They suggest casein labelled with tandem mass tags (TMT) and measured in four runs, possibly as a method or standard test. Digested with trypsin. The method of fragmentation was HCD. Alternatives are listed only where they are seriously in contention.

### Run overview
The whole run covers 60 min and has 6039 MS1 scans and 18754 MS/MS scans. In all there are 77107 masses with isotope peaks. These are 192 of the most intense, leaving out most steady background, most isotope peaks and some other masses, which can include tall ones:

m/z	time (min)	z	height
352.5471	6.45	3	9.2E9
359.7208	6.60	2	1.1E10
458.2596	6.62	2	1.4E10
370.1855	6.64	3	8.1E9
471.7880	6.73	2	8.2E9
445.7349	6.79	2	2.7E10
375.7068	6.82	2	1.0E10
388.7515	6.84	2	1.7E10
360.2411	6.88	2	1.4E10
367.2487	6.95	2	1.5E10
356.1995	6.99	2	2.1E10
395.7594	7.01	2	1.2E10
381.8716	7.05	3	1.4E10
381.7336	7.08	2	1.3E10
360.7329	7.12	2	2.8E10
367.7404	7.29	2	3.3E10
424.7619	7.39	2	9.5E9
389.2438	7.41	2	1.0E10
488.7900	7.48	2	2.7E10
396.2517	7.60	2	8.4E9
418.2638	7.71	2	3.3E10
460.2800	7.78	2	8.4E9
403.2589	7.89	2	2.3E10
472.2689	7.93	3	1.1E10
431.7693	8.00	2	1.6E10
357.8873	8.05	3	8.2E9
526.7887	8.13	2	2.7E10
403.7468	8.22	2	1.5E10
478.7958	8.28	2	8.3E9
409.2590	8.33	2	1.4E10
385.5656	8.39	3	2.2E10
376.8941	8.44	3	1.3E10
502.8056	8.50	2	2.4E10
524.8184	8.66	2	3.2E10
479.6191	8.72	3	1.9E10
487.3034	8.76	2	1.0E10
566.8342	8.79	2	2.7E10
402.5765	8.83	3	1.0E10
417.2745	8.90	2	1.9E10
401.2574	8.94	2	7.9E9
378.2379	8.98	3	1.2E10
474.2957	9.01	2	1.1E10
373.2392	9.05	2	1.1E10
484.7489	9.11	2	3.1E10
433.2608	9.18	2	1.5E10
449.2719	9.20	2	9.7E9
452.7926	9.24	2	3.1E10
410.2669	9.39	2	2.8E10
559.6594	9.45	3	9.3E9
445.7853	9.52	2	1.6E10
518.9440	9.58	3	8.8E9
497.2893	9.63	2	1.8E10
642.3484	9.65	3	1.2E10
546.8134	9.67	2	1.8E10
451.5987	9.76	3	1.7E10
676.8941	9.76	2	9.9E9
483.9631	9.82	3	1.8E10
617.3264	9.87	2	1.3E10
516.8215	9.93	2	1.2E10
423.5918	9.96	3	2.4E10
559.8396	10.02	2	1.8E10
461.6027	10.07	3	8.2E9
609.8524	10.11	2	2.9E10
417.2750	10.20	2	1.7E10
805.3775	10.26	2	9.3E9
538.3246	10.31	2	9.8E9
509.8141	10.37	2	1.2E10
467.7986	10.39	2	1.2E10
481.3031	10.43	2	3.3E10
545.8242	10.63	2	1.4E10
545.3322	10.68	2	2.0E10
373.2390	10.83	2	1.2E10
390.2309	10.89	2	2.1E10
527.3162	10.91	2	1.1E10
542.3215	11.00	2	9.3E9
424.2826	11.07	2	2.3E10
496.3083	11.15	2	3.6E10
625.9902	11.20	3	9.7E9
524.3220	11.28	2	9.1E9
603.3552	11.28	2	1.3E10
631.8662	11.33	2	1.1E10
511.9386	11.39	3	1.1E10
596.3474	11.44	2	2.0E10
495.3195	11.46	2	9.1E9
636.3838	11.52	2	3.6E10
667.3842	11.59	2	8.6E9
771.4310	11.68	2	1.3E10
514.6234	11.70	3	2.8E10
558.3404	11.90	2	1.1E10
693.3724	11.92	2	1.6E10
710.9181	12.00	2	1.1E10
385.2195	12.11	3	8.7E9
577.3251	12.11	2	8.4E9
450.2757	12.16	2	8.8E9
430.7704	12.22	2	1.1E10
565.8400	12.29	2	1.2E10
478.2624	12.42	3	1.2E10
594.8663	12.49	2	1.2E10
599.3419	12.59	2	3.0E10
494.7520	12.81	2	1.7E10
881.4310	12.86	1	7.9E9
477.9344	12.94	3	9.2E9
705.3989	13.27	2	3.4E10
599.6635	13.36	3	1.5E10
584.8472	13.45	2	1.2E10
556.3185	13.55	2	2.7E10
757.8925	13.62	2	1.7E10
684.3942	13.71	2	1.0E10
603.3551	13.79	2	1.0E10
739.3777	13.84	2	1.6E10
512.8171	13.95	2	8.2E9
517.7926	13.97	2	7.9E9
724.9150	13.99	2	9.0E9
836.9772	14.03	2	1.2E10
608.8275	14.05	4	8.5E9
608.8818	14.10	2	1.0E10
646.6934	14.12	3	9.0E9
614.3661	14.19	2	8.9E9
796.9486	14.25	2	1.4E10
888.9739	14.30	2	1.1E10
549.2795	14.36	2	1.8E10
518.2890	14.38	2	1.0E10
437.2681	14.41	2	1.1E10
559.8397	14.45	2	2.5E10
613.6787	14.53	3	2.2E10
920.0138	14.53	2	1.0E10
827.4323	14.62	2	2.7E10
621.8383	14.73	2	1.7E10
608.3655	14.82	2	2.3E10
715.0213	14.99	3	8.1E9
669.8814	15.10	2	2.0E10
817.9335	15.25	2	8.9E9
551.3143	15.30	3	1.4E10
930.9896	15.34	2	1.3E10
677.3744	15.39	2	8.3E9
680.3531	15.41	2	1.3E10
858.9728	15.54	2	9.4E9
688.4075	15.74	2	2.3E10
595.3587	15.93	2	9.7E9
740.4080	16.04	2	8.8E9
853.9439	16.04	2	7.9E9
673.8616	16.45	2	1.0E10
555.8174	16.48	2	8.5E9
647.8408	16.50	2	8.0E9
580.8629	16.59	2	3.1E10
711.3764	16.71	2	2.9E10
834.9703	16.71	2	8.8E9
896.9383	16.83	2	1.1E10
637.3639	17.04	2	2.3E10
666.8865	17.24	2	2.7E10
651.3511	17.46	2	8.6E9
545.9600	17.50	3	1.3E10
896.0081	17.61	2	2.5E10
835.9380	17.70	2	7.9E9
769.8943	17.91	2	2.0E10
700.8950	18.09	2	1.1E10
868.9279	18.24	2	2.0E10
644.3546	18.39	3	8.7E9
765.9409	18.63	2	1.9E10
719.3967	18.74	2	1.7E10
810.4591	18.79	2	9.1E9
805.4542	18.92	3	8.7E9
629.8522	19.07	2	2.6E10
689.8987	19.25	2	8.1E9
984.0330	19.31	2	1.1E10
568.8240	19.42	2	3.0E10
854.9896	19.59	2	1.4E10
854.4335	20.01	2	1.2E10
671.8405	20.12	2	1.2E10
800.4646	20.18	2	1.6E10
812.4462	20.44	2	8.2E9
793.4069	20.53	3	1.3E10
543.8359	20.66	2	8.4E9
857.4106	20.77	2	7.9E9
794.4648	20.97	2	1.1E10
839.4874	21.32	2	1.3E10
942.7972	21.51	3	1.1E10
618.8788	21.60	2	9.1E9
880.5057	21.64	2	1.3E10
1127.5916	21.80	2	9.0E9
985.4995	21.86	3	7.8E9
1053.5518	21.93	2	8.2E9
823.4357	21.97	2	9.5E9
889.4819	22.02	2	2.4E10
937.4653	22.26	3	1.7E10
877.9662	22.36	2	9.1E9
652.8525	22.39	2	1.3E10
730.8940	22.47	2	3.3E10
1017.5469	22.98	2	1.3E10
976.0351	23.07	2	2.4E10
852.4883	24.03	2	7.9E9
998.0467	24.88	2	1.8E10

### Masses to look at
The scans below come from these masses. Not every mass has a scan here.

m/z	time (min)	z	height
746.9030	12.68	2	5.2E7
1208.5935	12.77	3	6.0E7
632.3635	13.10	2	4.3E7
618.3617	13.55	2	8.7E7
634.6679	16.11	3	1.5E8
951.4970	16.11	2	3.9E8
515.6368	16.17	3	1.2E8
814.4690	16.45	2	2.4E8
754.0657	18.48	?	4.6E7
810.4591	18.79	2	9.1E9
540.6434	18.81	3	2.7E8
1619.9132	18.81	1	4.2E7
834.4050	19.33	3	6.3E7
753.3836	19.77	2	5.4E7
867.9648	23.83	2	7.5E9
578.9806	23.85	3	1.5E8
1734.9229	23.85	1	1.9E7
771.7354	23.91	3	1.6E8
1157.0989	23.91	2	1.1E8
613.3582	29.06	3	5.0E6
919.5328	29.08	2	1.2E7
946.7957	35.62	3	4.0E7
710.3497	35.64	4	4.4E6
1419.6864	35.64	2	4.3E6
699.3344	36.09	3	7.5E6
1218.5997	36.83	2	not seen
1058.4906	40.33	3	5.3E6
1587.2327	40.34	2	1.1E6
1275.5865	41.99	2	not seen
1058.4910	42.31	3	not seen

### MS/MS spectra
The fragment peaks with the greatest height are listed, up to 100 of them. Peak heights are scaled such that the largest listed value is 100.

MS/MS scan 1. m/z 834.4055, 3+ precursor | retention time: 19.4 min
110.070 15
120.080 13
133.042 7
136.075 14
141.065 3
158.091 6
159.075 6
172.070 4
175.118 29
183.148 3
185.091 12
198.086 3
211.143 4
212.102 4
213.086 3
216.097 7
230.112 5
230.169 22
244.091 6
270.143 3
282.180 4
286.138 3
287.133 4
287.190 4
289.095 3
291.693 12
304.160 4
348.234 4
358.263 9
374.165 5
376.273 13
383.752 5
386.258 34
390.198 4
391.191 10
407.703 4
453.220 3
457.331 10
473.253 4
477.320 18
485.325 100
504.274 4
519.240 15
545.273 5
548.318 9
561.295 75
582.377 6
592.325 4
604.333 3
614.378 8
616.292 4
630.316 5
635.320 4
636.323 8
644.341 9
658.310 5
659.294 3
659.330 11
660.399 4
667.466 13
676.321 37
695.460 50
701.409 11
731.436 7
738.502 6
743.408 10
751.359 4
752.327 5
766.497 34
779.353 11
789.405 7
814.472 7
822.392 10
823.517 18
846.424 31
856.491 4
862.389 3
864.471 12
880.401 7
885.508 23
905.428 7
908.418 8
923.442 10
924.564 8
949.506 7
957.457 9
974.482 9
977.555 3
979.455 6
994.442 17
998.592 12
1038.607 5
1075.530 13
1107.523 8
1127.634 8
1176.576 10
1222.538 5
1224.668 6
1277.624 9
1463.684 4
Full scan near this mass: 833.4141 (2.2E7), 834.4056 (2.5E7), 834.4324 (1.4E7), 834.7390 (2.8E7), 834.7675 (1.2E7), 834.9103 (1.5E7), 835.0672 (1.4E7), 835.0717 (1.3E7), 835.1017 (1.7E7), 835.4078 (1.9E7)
Call: (tmt)-C(cam)EPYTNLC(cam)QEIYSHTK(tmt) (very strong, 99%)
Explained peaks: 110.070 [imm H], 133.042 [imm C(cam)], 136.075 [imm Y], 230.169 [tag ion], 358.263 [y(1)-H2O], 376.273 [y(1)], 390.198 [b(1)], 477.320 [y(2)], 519.240 [b(2)], 614.378 [y(3)], 616.292 [b(3)], 701.409 [y(4)], 751.359 [a(4)], 779.353 [b(4)], 862.389 [b(5)-H2O], 864.471 [y(5)], 880.401 [b(5)], 977.555 [y(6)], 994.442 [b(6)], 1107.523 [b(7)]

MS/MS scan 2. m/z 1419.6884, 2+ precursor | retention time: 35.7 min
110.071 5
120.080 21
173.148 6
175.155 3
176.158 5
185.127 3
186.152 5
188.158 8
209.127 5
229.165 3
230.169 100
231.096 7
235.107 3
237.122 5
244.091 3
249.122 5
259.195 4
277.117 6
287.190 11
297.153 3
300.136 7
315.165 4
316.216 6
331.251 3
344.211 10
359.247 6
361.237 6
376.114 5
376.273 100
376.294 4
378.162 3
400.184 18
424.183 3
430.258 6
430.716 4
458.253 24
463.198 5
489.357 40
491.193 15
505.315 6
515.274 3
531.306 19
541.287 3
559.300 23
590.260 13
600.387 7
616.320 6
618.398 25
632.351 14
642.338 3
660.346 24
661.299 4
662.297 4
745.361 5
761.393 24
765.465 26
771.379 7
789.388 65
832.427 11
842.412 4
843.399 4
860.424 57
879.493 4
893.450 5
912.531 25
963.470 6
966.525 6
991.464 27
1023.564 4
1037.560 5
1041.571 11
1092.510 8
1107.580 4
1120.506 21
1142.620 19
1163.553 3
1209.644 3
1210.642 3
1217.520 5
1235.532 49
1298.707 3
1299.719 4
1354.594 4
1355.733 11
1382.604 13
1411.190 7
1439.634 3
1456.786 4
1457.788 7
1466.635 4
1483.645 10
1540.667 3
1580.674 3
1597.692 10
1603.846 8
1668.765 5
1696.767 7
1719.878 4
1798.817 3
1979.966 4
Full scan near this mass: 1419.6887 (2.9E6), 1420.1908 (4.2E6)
Call: (tmt)-GGNTTEAMEDFTGGVTEFFEIK(tmt) (very strong, 99%)
Explained peaks: 120.080 [imm F], 230.169 [tag ion], 231.096 [internal TE], 249.122 [internal FT], 259.195 [a(1)], 277.117 [internal EF], 287.190 [b(1)], 315.165 [internal TGGV], 316.216 [a(2)], 344.211 [b(2)], 359.247 [y(1)-NH3], 376.114 [internal MED], 376.273 [y(1)], 378.162 [internal TEF], 424.183 [internal EFF], 430.258 [a(3)], 458.253 [b(3)], 489.357 [y(2)], 531.306 [a(4)], 541.287 [b(4)-H2O], 559.300 [b(4)], 600.387 [y(3)-H2O], 618.398 [y(3)], 632.351 [a(5)], 642.338 [b(5)-H2O], 660.346 [b(5)], 761.393 [a(6)], 765.465 [y(4)], 771.379 [b(6)-H2O], 789.388 [b(6)], 832.427 [a(7)], 842.412 [b(7)-H2O], 843.399 [b(7)-NH3], 860.424 [b(7)], 912.531 [y(5)], 963.470 [a(8)], 991.464 [b(8)], 1023.564 [y(6)-H2O], 1041.571 [y(6)], 1092.510 [a(9)], 1120.506 [b(9)], 1142.620 [y(7)], 1217.520 [b(10)-H2O], 1235.532 [b(10)], 1298.707 [y(9)], 1299.719 [y(9) isotope], 1355.733 [y(10)], 1382.604 [b(11)], 1456.786 [y(11)], 1457.788 [y(11) isotope], 1483.645 [b(12)], 1540.667 [b(13)], 1580.674 [b(14)-NH3], 1597.692 [b(14)], 1603.846 [y(12)], 1668.765 [a(15)], 1696.767 [b(15)]

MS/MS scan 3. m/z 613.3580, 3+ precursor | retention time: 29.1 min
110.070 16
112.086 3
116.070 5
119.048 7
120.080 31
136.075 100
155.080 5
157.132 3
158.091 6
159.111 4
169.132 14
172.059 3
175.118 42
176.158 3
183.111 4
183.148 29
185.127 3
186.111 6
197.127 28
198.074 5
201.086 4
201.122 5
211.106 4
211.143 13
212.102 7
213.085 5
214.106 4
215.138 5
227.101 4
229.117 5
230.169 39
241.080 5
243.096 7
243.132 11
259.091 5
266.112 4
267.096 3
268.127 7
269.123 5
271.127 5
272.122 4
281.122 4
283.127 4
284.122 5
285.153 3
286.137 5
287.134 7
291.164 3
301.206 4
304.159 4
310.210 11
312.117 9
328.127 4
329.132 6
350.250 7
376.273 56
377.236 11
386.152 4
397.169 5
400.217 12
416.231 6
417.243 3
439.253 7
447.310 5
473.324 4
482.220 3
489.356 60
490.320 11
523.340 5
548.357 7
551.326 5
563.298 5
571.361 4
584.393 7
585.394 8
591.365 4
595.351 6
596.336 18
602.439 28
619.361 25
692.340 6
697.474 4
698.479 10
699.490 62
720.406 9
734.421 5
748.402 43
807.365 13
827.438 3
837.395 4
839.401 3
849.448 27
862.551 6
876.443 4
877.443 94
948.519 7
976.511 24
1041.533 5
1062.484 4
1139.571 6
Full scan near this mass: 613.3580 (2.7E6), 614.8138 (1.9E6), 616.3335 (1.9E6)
Call: (tmt)-FLEEEVYPLLK(tmt) (very strong, 99%)
Explained peaks: 120.080 [imm F], 136.075 [imm Y], 183.148 [internal PL-CO], 201.122 [internal EV-CO], 211.106 [internal EV-H2O], 211.143 [internal PL], 215.138 [internal LE-CO], 229.117 [internal EV], 230.169 [tag ion], 241.080 [internal EE-H2O], 243.132 [internal LE], 259.091 [internal EE], 350.250 [y(4)++], 376.273 [y(1)], 377.236 [b(1)], 489.356 [y(2)], 490.320 [b(2)], 591.365 [a(3)], 602.439 [y(3)], 619.361 [b(3)], 699.490 [y(4)], 720.406 [a(4)], 748.402 [b(4)], 849.448 [a(5)], 862.551 [y(5)], 877.443 [b(5)], 948.519 [a(6)], 976.511 [b(6)], 1139.571 [b(7)]

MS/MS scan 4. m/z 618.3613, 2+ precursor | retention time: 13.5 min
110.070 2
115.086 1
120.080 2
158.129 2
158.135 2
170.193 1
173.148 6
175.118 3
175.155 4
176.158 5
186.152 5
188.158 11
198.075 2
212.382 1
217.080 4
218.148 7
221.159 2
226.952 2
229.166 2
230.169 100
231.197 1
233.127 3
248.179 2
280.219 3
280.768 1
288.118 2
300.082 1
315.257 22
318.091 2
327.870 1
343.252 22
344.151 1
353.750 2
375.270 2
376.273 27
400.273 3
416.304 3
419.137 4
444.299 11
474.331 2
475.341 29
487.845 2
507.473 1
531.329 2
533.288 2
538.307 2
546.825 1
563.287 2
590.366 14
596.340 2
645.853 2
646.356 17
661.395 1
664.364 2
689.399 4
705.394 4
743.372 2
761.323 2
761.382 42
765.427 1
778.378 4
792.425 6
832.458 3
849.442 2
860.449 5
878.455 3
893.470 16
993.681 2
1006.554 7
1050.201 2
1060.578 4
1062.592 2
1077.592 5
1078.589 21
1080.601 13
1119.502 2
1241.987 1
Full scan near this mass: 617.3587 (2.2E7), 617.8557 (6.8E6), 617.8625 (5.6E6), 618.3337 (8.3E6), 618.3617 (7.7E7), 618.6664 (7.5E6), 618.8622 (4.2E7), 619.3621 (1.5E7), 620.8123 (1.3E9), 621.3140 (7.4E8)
Call: (tmt)-LTSDDVK(tmt) (strong, 85%)
Explained peaks: 230.169 [tag ion], 300.082 [internal SDD-H2O], 315.257 [a(1)], 318.091 [internal SDD], 343.252 [b(1)], 376.273 [y(1)], 416.304 [a(2)], 419.137 [internal TSDD], 444.299 [b(2)], 475.341 [y(2)], 531.329 [b(3)], 590.366 [y(3)], 646.356 [b(4)], 705.394 [y(4)], 743.372 [b(5)-H2O], 761.382 [b(5)], 792.425 [y(5)], 832.458 [a(6)], 860.449 [b(6)], 893.470 [y(6)]

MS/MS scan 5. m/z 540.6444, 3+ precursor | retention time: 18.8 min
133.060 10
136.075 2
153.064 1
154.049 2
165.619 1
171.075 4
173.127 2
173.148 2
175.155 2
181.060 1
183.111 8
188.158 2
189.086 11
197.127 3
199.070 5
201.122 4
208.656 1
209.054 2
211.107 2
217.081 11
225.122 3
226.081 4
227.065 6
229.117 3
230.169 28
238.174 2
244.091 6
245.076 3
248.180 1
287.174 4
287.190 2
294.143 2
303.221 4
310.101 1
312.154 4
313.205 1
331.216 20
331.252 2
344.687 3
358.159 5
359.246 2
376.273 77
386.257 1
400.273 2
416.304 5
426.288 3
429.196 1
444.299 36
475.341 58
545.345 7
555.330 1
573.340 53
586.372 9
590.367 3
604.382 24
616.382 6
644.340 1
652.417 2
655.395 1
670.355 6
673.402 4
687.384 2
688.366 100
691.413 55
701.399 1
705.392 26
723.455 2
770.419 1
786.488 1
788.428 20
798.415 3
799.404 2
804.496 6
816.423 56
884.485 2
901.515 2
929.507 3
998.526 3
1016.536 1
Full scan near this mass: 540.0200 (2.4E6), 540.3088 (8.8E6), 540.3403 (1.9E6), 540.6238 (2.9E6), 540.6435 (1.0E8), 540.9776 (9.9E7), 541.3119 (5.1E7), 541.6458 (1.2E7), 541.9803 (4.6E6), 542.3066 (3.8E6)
Call: (tmt)-TLEDQLSEVK(tmt) (very strong, 99%)
Explained peaks: 173.127 [internal LS-CO], 183.111 [internal LS-H2O], 189.086 [internal SE-CO], 199.070 [internal SE-H2O], 201.122 [internal LS], 211.107 [internal EV-H2O], 217.081 [internal SE], 227.065 [internal ED-H2O], 229.117 [internal EV], 230.169 [tag ion], 238.174 [y(2)++], 244.091 [internal DQ], 245.076 [internal ED], 303.221 [a(1)], 331.216 [b(1)], 358.159 [internal LED], 359.246 [y(1)-NH3], 376.273 [y(1)], 416.304 [a(2)], 426.288 [b(2)-H2O], 444.299 [b(2)], 475.341 [y(2)], 545.345 [a(3)], 555.330 [b(3)-H2O], 573.340 [b(3)], 586.372 [y(3)-H2O], 604.382 [y(3)], 670.355 [b(4)-H2O], 673.402 [y(4)-H2O], 688.366 [b(4)], 691.413 [y(4)], 786.488 [y(5)-H2O], 788.428 [a(5)], 798.415 [b(5)-H2O], 799.404 [b(5)-NH3], 804.496 [y(5)], 816.423 [b(5)], 901.515 [a(6)], 929.507 [b(6)], 998.526 [b(7)-H2O], 1016.536 [b(7)]

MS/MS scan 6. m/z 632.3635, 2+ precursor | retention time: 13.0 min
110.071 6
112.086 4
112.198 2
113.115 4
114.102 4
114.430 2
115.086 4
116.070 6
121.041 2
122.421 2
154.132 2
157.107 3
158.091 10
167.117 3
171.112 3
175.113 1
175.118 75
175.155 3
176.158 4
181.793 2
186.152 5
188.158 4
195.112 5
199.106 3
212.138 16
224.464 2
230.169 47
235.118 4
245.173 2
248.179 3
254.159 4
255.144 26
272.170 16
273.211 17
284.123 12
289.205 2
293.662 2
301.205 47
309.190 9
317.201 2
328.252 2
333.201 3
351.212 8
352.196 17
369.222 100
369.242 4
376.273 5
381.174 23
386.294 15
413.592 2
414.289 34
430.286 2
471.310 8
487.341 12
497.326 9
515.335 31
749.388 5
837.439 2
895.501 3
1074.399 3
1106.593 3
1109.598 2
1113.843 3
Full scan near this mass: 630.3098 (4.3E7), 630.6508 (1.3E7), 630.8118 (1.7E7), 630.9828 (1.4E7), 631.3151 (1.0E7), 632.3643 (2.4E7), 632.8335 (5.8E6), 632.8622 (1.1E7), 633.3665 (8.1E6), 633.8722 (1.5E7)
Call: (tmt)-ALTPPADPPR (very strong, 98%)
Explained peaks: 112.086 [imm R-NH3], 157.107 [y(1)-H2O], 158.091 [y(1)-NH3], 167.117 [internal PP-CO], 171.112 [internal TP-CO], 175.118 [y(1)], 195.112 [internal PP], 199.106 [internal TP], 230.169 [tag ion], 254.159 [y(2)-H2O], 255.144 [y(2)-NH3], 272.170 [y(2)], 273.211 [a(1)], 284.123 [internal PAD], 301.205 [b(1)], 351.212 [y(3)-H2O], 352.196 [y(3)-NH3], 369.222 [y(3)], 381.174 [internal PPAD], 386.294 [a(2)], 414.289 [b(2)], 487.341 [a(3)], 497.326 [b(3)-H2O], 515.335 [b(3)], 749.388 [y(7)], 895.501 [b(7)]

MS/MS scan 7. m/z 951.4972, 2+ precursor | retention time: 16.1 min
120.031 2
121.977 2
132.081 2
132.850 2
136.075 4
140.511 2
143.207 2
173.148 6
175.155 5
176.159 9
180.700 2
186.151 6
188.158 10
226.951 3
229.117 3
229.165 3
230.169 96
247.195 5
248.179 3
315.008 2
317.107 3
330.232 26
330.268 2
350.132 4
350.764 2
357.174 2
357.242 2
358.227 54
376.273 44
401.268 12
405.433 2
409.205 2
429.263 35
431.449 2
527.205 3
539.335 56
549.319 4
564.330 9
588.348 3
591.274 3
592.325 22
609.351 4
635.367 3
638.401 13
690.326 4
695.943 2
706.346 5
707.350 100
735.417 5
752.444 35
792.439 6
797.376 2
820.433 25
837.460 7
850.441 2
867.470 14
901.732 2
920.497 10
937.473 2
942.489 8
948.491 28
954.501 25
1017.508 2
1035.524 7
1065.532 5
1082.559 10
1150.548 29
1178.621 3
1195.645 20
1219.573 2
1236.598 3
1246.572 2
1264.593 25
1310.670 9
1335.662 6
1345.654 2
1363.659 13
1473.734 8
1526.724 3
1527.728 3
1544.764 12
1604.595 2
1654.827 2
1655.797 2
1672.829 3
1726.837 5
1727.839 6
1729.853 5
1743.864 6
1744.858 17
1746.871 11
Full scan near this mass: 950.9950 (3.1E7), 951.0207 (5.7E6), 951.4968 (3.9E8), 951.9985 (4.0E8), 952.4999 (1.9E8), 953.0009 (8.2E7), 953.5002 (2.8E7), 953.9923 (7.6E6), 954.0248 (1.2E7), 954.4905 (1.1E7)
Call: (tmt)-QAYDLQSDNVYK(tmt) (very strong, 99%)
Explained peaks: 136.075 [imm Y], 229.117 [internal DL], 230.169 [tag ion], 317.107 [internal SDN], 330.232 [a(1)], 350.132 [internal AYD], 357.174 [internal DLQ], 358.227 [b(1)], 376.273 [y(1)], 401.268 [a(2)], 429.263 [b(2)], 539.335 [y(2)], 564.330 [a(3)], 592.325 [b(3)], 638.401 [y(3)], 690.326 [b(4)-NH3], 707.350 [b(4)], 735.417 [y(4)-NH3], 752.444 [y(4)], 792.439 [a(5)], 820.433 [b(5)], 850.441 [y(5)-NH3], 867.470 [y(5)], 920.497 [a(6)], 937.473 [y(6)-NH3], 942.489 [p-H2O++], 948.491 [b(6)], 954.501 [y(6)], 1017.508 [b(7)-H2O], 1035.524 [b(7)], 1065.532 [y(7)-NH3], 1082.559 [y(7)], 1150.548 [b(8)], 1178.621 [y(8)-NH3], 1195.645 [y(8)], 1236.598 [a(9)], 1246.572 [b(9)-H2O], 1264.593 [b(9)], 1310.670 [y(9)], 1335.662 [a(10)], 1345.654 [b(10)-H2O], 1363.659 [b(10)], 1473.734 [y(10)], 1526.724 [b(11)], 1527.728 [y(11)-NH3], 1544.764 [y(11)]

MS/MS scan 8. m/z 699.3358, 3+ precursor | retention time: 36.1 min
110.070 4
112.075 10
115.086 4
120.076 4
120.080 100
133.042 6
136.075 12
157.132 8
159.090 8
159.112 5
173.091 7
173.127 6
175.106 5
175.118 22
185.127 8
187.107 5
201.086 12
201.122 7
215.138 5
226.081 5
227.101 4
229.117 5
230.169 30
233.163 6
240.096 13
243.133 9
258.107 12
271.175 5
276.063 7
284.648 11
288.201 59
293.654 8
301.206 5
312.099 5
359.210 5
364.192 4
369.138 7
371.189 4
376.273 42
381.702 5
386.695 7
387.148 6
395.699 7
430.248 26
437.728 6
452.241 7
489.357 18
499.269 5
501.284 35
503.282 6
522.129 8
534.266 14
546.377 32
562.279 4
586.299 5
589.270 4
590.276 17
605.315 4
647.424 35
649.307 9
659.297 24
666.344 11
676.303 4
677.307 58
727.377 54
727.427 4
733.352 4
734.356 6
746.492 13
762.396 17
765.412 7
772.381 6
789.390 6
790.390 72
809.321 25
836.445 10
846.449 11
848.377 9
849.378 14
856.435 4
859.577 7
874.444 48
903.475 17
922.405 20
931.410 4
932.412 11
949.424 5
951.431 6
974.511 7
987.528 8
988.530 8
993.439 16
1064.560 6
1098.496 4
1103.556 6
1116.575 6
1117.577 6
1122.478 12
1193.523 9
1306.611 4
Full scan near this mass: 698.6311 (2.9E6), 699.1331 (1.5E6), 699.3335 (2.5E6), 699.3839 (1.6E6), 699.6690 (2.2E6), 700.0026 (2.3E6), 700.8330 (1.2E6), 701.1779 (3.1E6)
Call: (tmt)-EAC(cam)SILAEALC(cam)DMDIR (very strong, 99%)
Explained peaks: 133.042 [imm C(cam)], 175.118 [y(1)], 230.169 [tag ion], 271.175 [y(2)-NH3], 288.201 [y(2)], 359.210 [b(1)], 430.248 [b(2)], 522.129 [internal C(cam)DMD], 534.266 [y(4)], 562.279 [a(3)], 590.276 [b(3)], 659.297 [b(4)-H2O], 677.307 [b(4)], 762.396 [a(5)], 772.381 [b(5)-H2O], 790.390 [b(5)], 809.321 [y(6)], 903.475 [b(6)], 922.405 [y(7)], 974.511 [b(7)], 993.439 [y(8)], 1103.556 [b(8)], 1122.478 [y(9)], 1193.523 [y(10)], 1306.611 [y(11)]

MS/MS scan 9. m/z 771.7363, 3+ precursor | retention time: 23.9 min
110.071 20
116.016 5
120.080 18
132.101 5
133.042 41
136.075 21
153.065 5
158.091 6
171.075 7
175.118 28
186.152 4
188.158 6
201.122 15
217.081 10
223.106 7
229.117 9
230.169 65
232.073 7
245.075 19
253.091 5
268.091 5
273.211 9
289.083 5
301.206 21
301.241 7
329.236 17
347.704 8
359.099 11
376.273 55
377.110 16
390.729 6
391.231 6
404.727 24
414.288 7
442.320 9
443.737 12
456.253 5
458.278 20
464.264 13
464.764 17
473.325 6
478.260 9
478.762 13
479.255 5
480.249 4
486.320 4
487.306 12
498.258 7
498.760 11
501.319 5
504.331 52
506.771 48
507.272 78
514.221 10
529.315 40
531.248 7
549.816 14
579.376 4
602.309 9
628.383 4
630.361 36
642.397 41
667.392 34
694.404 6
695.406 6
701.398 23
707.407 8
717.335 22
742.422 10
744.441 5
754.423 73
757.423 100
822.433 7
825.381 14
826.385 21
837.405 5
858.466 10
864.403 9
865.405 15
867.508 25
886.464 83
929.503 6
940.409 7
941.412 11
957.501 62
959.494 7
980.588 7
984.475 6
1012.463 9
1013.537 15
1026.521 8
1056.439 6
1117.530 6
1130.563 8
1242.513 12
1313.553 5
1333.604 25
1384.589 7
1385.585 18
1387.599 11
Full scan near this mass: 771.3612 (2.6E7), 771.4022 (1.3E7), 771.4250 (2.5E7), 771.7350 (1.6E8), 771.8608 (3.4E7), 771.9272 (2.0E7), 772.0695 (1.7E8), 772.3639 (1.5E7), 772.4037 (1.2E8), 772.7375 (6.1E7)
Call: (tmt)-VEALDEAC(cam)TDLLSYQK(tmt) (very strong, 99%)
Explained peaks: 133.042 [imm C(cam)], 136.075 [imm Y], 201.122 [internal LS], 217.081 [internal TD], 229.117 [internal LD], 230.169 [tag ion], 232.073 [internal AC(cam)], 245.075 [internal DE], 301.241 [a(1)], 329.236 [b(1)], 359.099 [internal C(cam)TD-H2O], 376.273 [y(1)], 377.110 [internal C(cam)TD], 458.278 [b(2)], 486.320 [y(2)-H2O], 487.306 [y(2)-NH3], 501.319 [a(3)], 504.331 [y(2)], 529.315 [b(3)], 642.397 [b(4)], 667.392 [y(3)], 754.423 [y(4)], 757.423 [b(5)], 858.466 [a(6)], 867.508 [y(5)], 886.464 [b(6)], 929.503 [a(7)], 957.501 [b(7)], 980.588 [y(6)], 984.475 [y(15)-NH3++], 1117.530 [b(8)], 1333.604 [b(10)]
Likely co-fragmented peptide: (tmt)-AWDDFFPGSDR, charge 2, m/z 771.36; its peaks: 175.118 [y(1)], 531.248 [y(5)], 602.309 [b(3)], 717.335 [b(4)], 825.381 [y(7)], 864.403 [b(5)], 940.409 [y(8)]

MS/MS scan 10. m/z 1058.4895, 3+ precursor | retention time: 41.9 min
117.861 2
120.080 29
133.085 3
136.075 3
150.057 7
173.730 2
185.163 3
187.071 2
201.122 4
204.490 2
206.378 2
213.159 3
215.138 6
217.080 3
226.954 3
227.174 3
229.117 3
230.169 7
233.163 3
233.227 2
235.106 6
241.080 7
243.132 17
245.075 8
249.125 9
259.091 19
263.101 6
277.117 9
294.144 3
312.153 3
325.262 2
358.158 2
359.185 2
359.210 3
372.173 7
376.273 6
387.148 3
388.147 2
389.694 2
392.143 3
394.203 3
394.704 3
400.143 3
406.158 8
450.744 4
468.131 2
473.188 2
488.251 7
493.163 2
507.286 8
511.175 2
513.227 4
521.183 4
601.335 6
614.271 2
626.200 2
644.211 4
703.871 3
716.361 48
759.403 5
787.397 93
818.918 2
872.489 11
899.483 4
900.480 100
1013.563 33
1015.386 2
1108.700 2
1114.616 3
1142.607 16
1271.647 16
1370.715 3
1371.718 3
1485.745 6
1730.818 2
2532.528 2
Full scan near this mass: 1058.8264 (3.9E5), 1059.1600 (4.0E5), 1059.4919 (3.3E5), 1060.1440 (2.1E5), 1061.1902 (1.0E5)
Call: (tmt)-EELDAIIEEVDEDGSGTIDFEEFLVM (very strong, 99%)
Explained peaks: 120.080 [imm F], 150.057 [y(1)], 185.163 [internal LV-CO], 187.071 [internal DA], 201.122 [internal LD-CO], 213.159 [internal LV], 215.138 [internal TI], 217.080 [internal DE-CO], 227.174 [internal II], 229.117 [internal LD], 230.169 [tag ion], 235.106 [internal DF-CO], 241.080 [internal EE-H2O], 243.132 [internal EL], 245.075 [internal DE], 249.125 [y(2)], 259.091 [internal EE], 263.101 [internal DF], 277.117 [internal FE], 358.158 [internal ELD], 359.210 [b(1)], 372.173 [internal IEE], 388.147 [internal FEE-H2O], 392.143 [internal DFE], 406.158 [internal FEE], 473.188 [internal EEVD], 488.251 [b(2)], 521.183 [internal DFEE], 601.335 [b(3)], 716.361 [b(4)], 759.403 [a(5)], 787.397 [b(5)], 872.489 [a(6)], 900.480 [b(6)], 1013.563 [b(7)], 1114.616 [a(8)], 1142.607 [b(8)], 1271.647 [b(9)], 1370.715 [b(10)], 1371.718 [b(10) isotope], 1485.745 [b(11)]

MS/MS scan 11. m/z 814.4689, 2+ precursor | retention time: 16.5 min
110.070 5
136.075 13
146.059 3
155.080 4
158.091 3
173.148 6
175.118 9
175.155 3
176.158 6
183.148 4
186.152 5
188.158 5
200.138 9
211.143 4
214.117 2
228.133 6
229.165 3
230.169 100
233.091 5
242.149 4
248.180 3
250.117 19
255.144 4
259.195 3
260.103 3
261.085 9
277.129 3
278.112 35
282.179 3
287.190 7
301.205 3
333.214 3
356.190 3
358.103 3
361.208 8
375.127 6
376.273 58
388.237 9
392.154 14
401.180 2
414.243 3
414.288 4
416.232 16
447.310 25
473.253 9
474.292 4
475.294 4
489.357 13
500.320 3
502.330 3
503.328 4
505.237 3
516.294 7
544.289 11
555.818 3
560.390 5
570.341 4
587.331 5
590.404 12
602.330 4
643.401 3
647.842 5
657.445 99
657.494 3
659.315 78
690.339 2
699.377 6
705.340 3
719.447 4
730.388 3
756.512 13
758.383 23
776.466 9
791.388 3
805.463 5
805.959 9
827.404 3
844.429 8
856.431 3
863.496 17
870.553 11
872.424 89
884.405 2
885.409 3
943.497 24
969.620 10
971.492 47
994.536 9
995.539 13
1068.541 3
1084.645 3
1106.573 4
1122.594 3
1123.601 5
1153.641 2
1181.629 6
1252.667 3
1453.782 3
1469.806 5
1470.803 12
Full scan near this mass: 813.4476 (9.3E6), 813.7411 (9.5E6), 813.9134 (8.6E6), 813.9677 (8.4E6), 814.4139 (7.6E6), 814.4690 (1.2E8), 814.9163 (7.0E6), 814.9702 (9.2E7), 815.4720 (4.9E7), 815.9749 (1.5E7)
Call: (tmt)-GEGADVNVPLAK(tmt) (very strong, 99%)
Explained peaks: 183.148 [internal PL-CO], 211.143 [internal PL], 214.117 [internal VN], 230.169 [tag ion], 259.195 [a(1)], 282.179 [internal PLA], 287.190 [b(1)], 376.273 [y(1)], 388.237 [a(2)], 416.232 [b(2)], 447.310 [y(2)], 473.253 [b(3)], 516.294 [a(4)], 544.289 [b(4)], 560.390 [y(3)], 657.445 [y(4)], 659.315 [b(5)], 730.388 [a(6)], 756.512 [y(5)], 758.383 [b(6)], 805.463 [p-H2O++], 805.959 [p-NH3++], 844.429 [a(7)], 870.553 [y(6)], 872.424 [b(7)], 943.497 [a(8)], 969.620 [y(7)], 971.492 [b(8)], 1068.541 [b(9)], 1084.645 [y(8)], 1181.629 [b(10)], 1252.667 [b(11)]

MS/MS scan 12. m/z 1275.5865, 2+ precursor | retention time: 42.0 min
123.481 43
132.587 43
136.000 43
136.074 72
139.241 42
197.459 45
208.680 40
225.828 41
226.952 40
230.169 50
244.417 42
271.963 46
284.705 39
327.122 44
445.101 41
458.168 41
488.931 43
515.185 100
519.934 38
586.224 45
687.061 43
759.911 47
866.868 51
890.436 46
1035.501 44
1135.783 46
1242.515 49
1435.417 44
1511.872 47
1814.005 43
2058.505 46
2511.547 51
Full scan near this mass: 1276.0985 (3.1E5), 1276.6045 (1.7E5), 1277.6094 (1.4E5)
Call: unassigned

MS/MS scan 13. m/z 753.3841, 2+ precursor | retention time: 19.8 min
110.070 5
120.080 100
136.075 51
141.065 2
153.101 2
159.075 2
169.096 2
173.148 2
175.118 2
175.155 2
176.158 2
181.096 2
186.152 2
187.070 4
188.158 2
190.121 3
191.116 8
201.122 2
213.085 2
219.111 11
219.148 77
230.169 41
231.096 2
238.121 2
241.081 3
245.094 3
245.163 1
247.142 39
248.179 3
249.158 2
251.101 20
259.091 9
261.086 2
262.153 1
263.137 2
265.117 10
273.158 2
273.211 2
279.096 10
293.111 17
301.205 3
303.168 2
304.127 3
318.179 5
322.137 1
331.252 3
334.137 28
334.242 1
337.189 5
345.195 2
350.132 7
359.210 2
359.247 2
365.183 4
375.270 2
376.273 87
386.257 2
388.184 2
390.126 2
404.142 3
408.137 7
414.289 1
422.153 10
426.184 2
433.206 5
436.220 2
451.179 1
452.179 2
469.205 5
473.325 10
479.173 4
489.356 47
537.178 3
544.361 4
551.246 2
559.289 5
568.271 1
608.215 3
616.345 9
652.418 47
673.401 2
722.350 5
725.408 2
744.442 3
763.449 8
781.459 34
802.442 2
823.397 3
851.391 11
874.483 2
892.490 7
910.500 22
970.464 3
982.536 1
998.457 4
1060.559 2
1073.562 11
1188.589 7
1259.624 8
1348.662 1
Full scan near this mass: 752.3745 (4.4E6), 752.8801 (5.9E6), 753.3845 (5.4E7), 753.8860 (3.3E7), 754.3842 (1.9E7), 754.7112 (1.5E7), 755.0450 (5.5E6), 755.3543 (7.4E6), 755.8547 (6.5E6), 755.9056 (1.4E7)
Call: VFADYEEYIK(tmt) (very strong, 99%)
Explained peaks: 120.080 [imm F], 136.075 [imm Y], 159.075 [internal AD-CO], 187.070 [internal AD], 191.116 [internal FA-CO], 219.111 [internal FA], 219.148 [a(2)], 230.169 [tag ion], 231.096 [internal EE-CO], 241.081 [internal EE-H2O], 247.142 [b(2)], 251.101 [internal DY-CO], 259.091 [internal EE], 265.117 [internal YE-CO], 279.096 [internal DY], 293.111 [internal YE], 318.179 [b(3)], 334.137 [internal FAD], 350.132 [internal ADY], 359.247 [y(1)-NH3], 376.273 [y(1)], 390.126 [internal DYE-H2O], 404.142 [internal YEE-H2O], 408.137 [internal DYE], 422.153 [internal YEE], 433.206 [b(4)], 479.173 [internal ADYE], 489.356 [y(2)], 537.178 [internal DYEE], 652.418 [y(3)], 763.449 [y(4)-H2O], 781.459 [y(4)], 892.490 [y(5)-H2O], 910.500 [y(5)], 1073.562 [y(6)], 1188.589 [y(7)], 1259.624 [y(8)]

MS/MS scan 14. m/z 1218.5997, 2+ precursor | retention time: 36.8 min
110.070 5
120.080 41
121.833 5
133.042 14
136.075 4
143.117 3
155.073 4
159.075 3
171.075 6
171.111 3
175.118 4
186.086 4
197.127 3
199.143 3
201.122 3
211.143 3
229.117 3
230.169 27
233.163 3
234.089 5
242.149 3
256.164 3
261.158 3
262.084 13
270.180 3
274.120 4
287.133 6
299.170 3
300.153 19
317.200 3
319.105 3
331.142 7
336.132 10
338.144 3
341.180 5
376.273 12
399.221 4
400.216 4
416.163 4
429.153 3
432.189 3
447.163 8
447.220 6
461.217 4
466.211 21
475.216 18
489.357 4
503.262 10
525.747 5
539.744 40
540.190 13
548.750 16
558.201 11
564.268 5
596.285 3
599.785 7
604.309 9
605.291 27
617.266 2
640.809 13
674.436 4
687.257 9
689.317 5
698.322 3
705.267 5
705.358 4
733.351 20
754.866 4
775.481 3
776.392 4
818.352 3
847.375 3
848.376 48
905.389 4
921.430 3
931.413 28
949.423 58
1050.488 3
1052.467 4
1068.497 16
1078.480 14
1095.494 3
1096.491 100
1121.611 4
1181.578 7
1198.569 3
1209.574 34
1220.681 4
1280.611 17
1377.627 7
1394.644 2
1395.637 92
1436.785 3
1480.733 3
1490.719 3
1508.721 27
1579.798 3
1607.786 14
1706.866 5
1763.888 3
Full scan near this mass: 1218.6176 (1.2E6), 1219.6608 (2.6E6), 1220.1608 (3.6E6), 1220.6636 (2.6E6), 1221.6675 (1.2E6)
Call: no confident match

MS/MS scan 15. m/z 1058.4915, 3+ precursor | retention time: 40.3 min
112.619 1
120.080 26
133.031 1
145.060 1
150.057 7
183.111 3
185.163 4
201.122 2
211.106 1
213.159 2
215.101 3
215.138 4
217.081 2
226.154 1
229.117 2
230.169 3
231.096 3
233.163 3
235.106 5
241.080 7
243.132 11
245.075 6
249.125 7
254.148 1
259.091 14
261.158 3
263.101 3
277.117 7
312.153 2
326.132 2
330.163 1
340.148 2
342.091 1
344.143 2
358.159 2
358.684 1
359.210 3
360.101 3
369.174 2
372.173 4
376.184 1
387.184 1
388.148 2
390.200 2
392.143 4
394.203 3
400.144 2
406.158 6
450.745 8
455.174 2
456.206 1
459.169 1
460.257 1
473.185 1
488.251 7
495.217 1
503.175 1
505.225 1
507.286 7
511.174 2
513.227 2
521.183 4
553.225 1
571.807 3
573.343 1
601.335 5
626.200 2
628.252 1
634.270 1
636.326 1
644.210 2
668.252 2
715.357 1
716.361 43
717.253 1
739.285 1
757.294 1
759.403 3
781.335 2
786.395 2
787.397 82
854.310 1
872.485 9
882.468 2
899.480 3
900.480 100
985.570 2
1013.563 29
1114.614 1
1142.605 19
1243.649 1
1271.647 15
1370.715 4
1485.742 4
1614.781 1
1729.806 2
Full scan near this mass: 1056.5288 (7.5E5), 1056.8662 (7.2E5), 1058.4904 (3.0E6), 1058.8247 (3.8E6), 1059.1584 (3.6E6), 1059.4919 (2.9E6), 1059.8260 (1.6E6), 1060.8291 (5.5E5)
The same precursor as scan 10, but 2 min earlier. Recurring here: that scan's b(6), b(7), b(8), b(9), b(10), b(11), y(1) and y(2).
Call: (tmt)-EELDAIIEEVDEDGSGTIDFEEFLVM (very strong, 99%)
Explained peaks: 120.080 [imm F], 145.060 [internal GS], 150.057 [y(1)], 185.163 [internal LV-CO], 201.122 [internal LD-CO], 213.159 [internal LV], 215.101 [internal VD], 215.138 [internal TI], 217.081 [internal DE-CO], 229.117 [internal LD], 230.169 [tag ion], 231.096 [internal EE-CO], 233.163 [internal FL-CO], 235.106 [internal DF-CO], 241.080 [internal EE-H2O], 243.132 [internal EL], 245.075 [internal DE], 249.125 [y(2)], 259.091 [internal EE], 261.158 [internal FL], 263.101 [internal DF], 277.117 [internal FE], 312.153 [internal TID-H2O], 326.132 [internal EVD-H2O], 330.163 [internal TID], 340.148 [internal ELD-H2O], 342.091 [internal DED-H2O], 344.143 [internal EVD], 358.159 [internal ELD], 359.210 [b(1)], 360.101 [internal DED], 372.173 [internal IEE], 376.184 [internal IDF], 387.184 [internal GTID], 388.148 [internal FEE-H2O], 390.200 [internal EFL], 392.143 [internal DFE], 406.158 [internal FEE], 459.169 [internal VDED], 460.257 [a(2)], 473.185 [internal EEVD], 488.251 [b(2)], 505.225 [internal IDFE], 521.183 [internal DFEE], 553.225 [internal FEEF], 573.343 [a(3)], 601.335 [b(3)], 716.361 [b(4)], 759.403 [a(5)], 787.397 [b(5)], 872.485 [a(6)], 882.468 [b(6)-H2O], 900.480 [b(6)], 985.570 [a(7)], 1013.563 [b(7)], 1114.614 [a(8)], 1142.605 [b(8)], 1243.649 [a(9)], 1271.647 [b(9)], 1370.715 [b(10)], 1485.742 [b(11)], 1614.781 [b(12)], 1729.806 [b(13)]

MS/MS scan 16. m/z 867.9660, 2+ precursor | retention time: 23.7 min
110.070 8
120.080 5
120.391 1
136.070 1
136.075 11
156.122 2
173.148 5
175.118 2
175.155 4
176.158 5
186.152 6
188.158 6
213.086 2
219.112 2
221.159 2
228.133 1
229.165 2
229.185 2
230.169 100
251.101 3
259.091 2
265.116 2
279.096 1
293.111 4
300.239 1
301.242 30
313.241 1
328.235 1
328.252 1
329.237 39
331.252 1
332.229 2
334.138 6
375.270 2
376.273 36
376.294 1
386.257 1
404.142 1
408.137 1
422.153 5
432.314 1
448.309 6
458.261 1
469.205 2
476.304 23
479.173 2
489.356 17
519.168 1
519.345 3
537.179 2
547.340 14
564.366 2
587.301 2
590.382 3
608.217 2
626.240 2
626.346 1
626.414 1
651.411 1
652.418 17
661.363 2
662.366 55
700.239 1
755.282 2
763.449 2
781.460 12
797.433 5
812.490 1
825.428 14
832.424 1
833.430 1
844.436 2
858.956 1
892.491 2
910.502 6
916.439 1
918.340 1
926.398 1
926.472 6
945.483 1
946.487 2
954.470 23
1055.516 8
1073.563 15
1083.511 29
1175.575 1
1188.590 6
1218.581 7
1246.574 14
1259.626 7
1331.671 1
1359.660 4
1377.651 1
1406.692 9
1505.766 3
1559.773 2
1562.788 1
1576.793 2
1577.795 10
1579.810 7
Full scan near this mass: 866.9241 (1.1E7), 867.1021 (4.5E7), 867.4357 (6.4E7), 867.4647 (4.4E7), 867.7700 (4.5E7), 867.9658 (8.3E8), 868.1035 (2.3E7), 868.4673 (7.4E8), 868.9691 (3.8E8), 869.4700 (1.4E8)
Against scan 13, the neutral mass is about 229.16 Da heavier. Shared peaks include scan 13's y(1), y(2), y(3), y(4), y(5), y(6), y(7) and y(8). Moved by the same mass: scan 13's b(2) to 476.304, b(3) to 547.340, b(4) to 662.366.
Call: (tmt)-VFADYEEYIK(tmt) (very strong, 99%)
Explained peaks: 120.080 [imm F], 136.075 [imm Y], 219.112 [internal FA], 230.169 [tag ion], 251.101 [internal DY-CO], 259.091 [internal EE], 265.116 [internal YE-CO], 279.096 [internal DY], 293.111 [internal YE], 301.242 [a(1)], 329.237 [b(1)], 334.138 [internal FAD], 376.273 [y(1)], 404.142 [internal YEE-H2O], 408.137 [internal DYE], 422.153 [internal YEE], 448.309 [a(2)], 476.304 [b(2)], 479.173 [internal ADYE], 489.356 [y(2)], 519.345 [a(3)], 537.179 [internal DYEE], 547.340 [b(3)], 652.418 [y(3)], 662.366 [b(4)], 763.449 [y(4)-H2O], 781.460 [y(4)], 797.433 [a(5)], 825.428 [b(5)], 858.956 [p-H2O++], 892.491 [y(5)-H2O], 910.502 [y(5)], 926.472 [a(6)], 954.470 [b(6)], 1055.516 [a(7)], 1073.563 [y(6)], 1083.511 [b(7)], 1188.590 [y(7)], 1218.581 [a(8)], 1246.574 [b(8)], 1259.626 [y(8)], 1359.660 [b(9)], 1406.692 [y(9)]

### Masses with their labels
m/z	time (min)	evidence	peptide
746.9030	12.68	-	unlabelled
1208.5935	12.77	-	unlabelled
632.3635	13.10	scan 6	(tmt)-ALTPPADPPR
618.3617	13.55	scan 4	(tmt)-LTSDDVK(tmt)
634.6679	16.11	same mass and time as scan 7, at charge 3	(tmt)-QAYDLQSDNVYK(tmt)
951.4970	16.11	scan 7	(tmt)-QAYDLQSDNVYK(tmt)
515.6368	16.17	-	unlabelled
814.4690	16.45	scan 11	(tmt)-GEGADVNVPLAK(tmt)
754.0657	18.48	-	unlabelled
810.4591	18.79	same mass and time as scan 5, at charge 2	(tmt)-TLEDQLSEVK(tmt)
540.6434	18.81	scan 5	(tmt)-TLEDQLSEVK(tmt)
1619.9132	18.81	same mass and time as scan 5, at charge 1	(tmt)-TLEDQLSEVK(tmt)
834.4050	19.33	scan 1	(tmt)-C(cam)EPYTNLC(cam)QEIYSHTK(tmt)
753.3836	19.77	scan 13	VFADYEEYIK(tmt)
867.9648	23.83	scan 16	(tmt)-VFADYEEYIK(tmt)
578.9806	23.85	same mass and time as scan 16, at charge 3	(tmt)-VFADYEEYIK(tmt)
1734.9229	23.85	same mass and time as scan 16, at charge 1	(tmt)-VFADYEEYIK(tmt)
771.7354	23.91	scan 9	(tmt)-VEALDEAC(cam)TDLLSYQK(tmt)
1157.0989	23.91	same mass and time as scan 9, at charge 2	(tmt)-VEALDEAC(cam)TDLLSYQK(tmt)
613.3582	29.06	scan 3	(tmt)-FLEEEVYPLLK(tmt)
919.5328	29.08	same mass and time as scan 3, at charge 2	(tmt)-FLEEEVYPLLK(tmt)
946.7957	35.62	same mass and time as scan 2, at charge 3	(tmt)-GGNTTEAMEDFTGGVTEFFEIK(tmt)
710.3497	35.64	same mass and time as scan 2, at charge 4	(tmt)-GGNTTEAMEDFTGGVTEFFEIK(tmt)
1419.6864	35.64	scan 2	(tmt)-GGNTTEAMEDFTGGVTEFFEIK(tmt)
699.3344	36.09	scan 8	(tmt)-EAC(cam)SILAEALC(cam)DMDIR
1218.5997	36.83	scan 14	unlabelled
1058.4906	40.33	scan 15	(tmt)-EELDAIIEEVDEDGSGTIDFEEFLVM
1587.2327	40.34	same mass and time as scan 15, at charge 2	(tmt)-EELDAIIEEVDEDGSGTIDFEEFLVM
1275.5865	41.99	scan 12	unlabelled
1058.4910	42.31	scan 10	(tmt)-EELDAIIEEVDEDGSGTIDFEEFLVM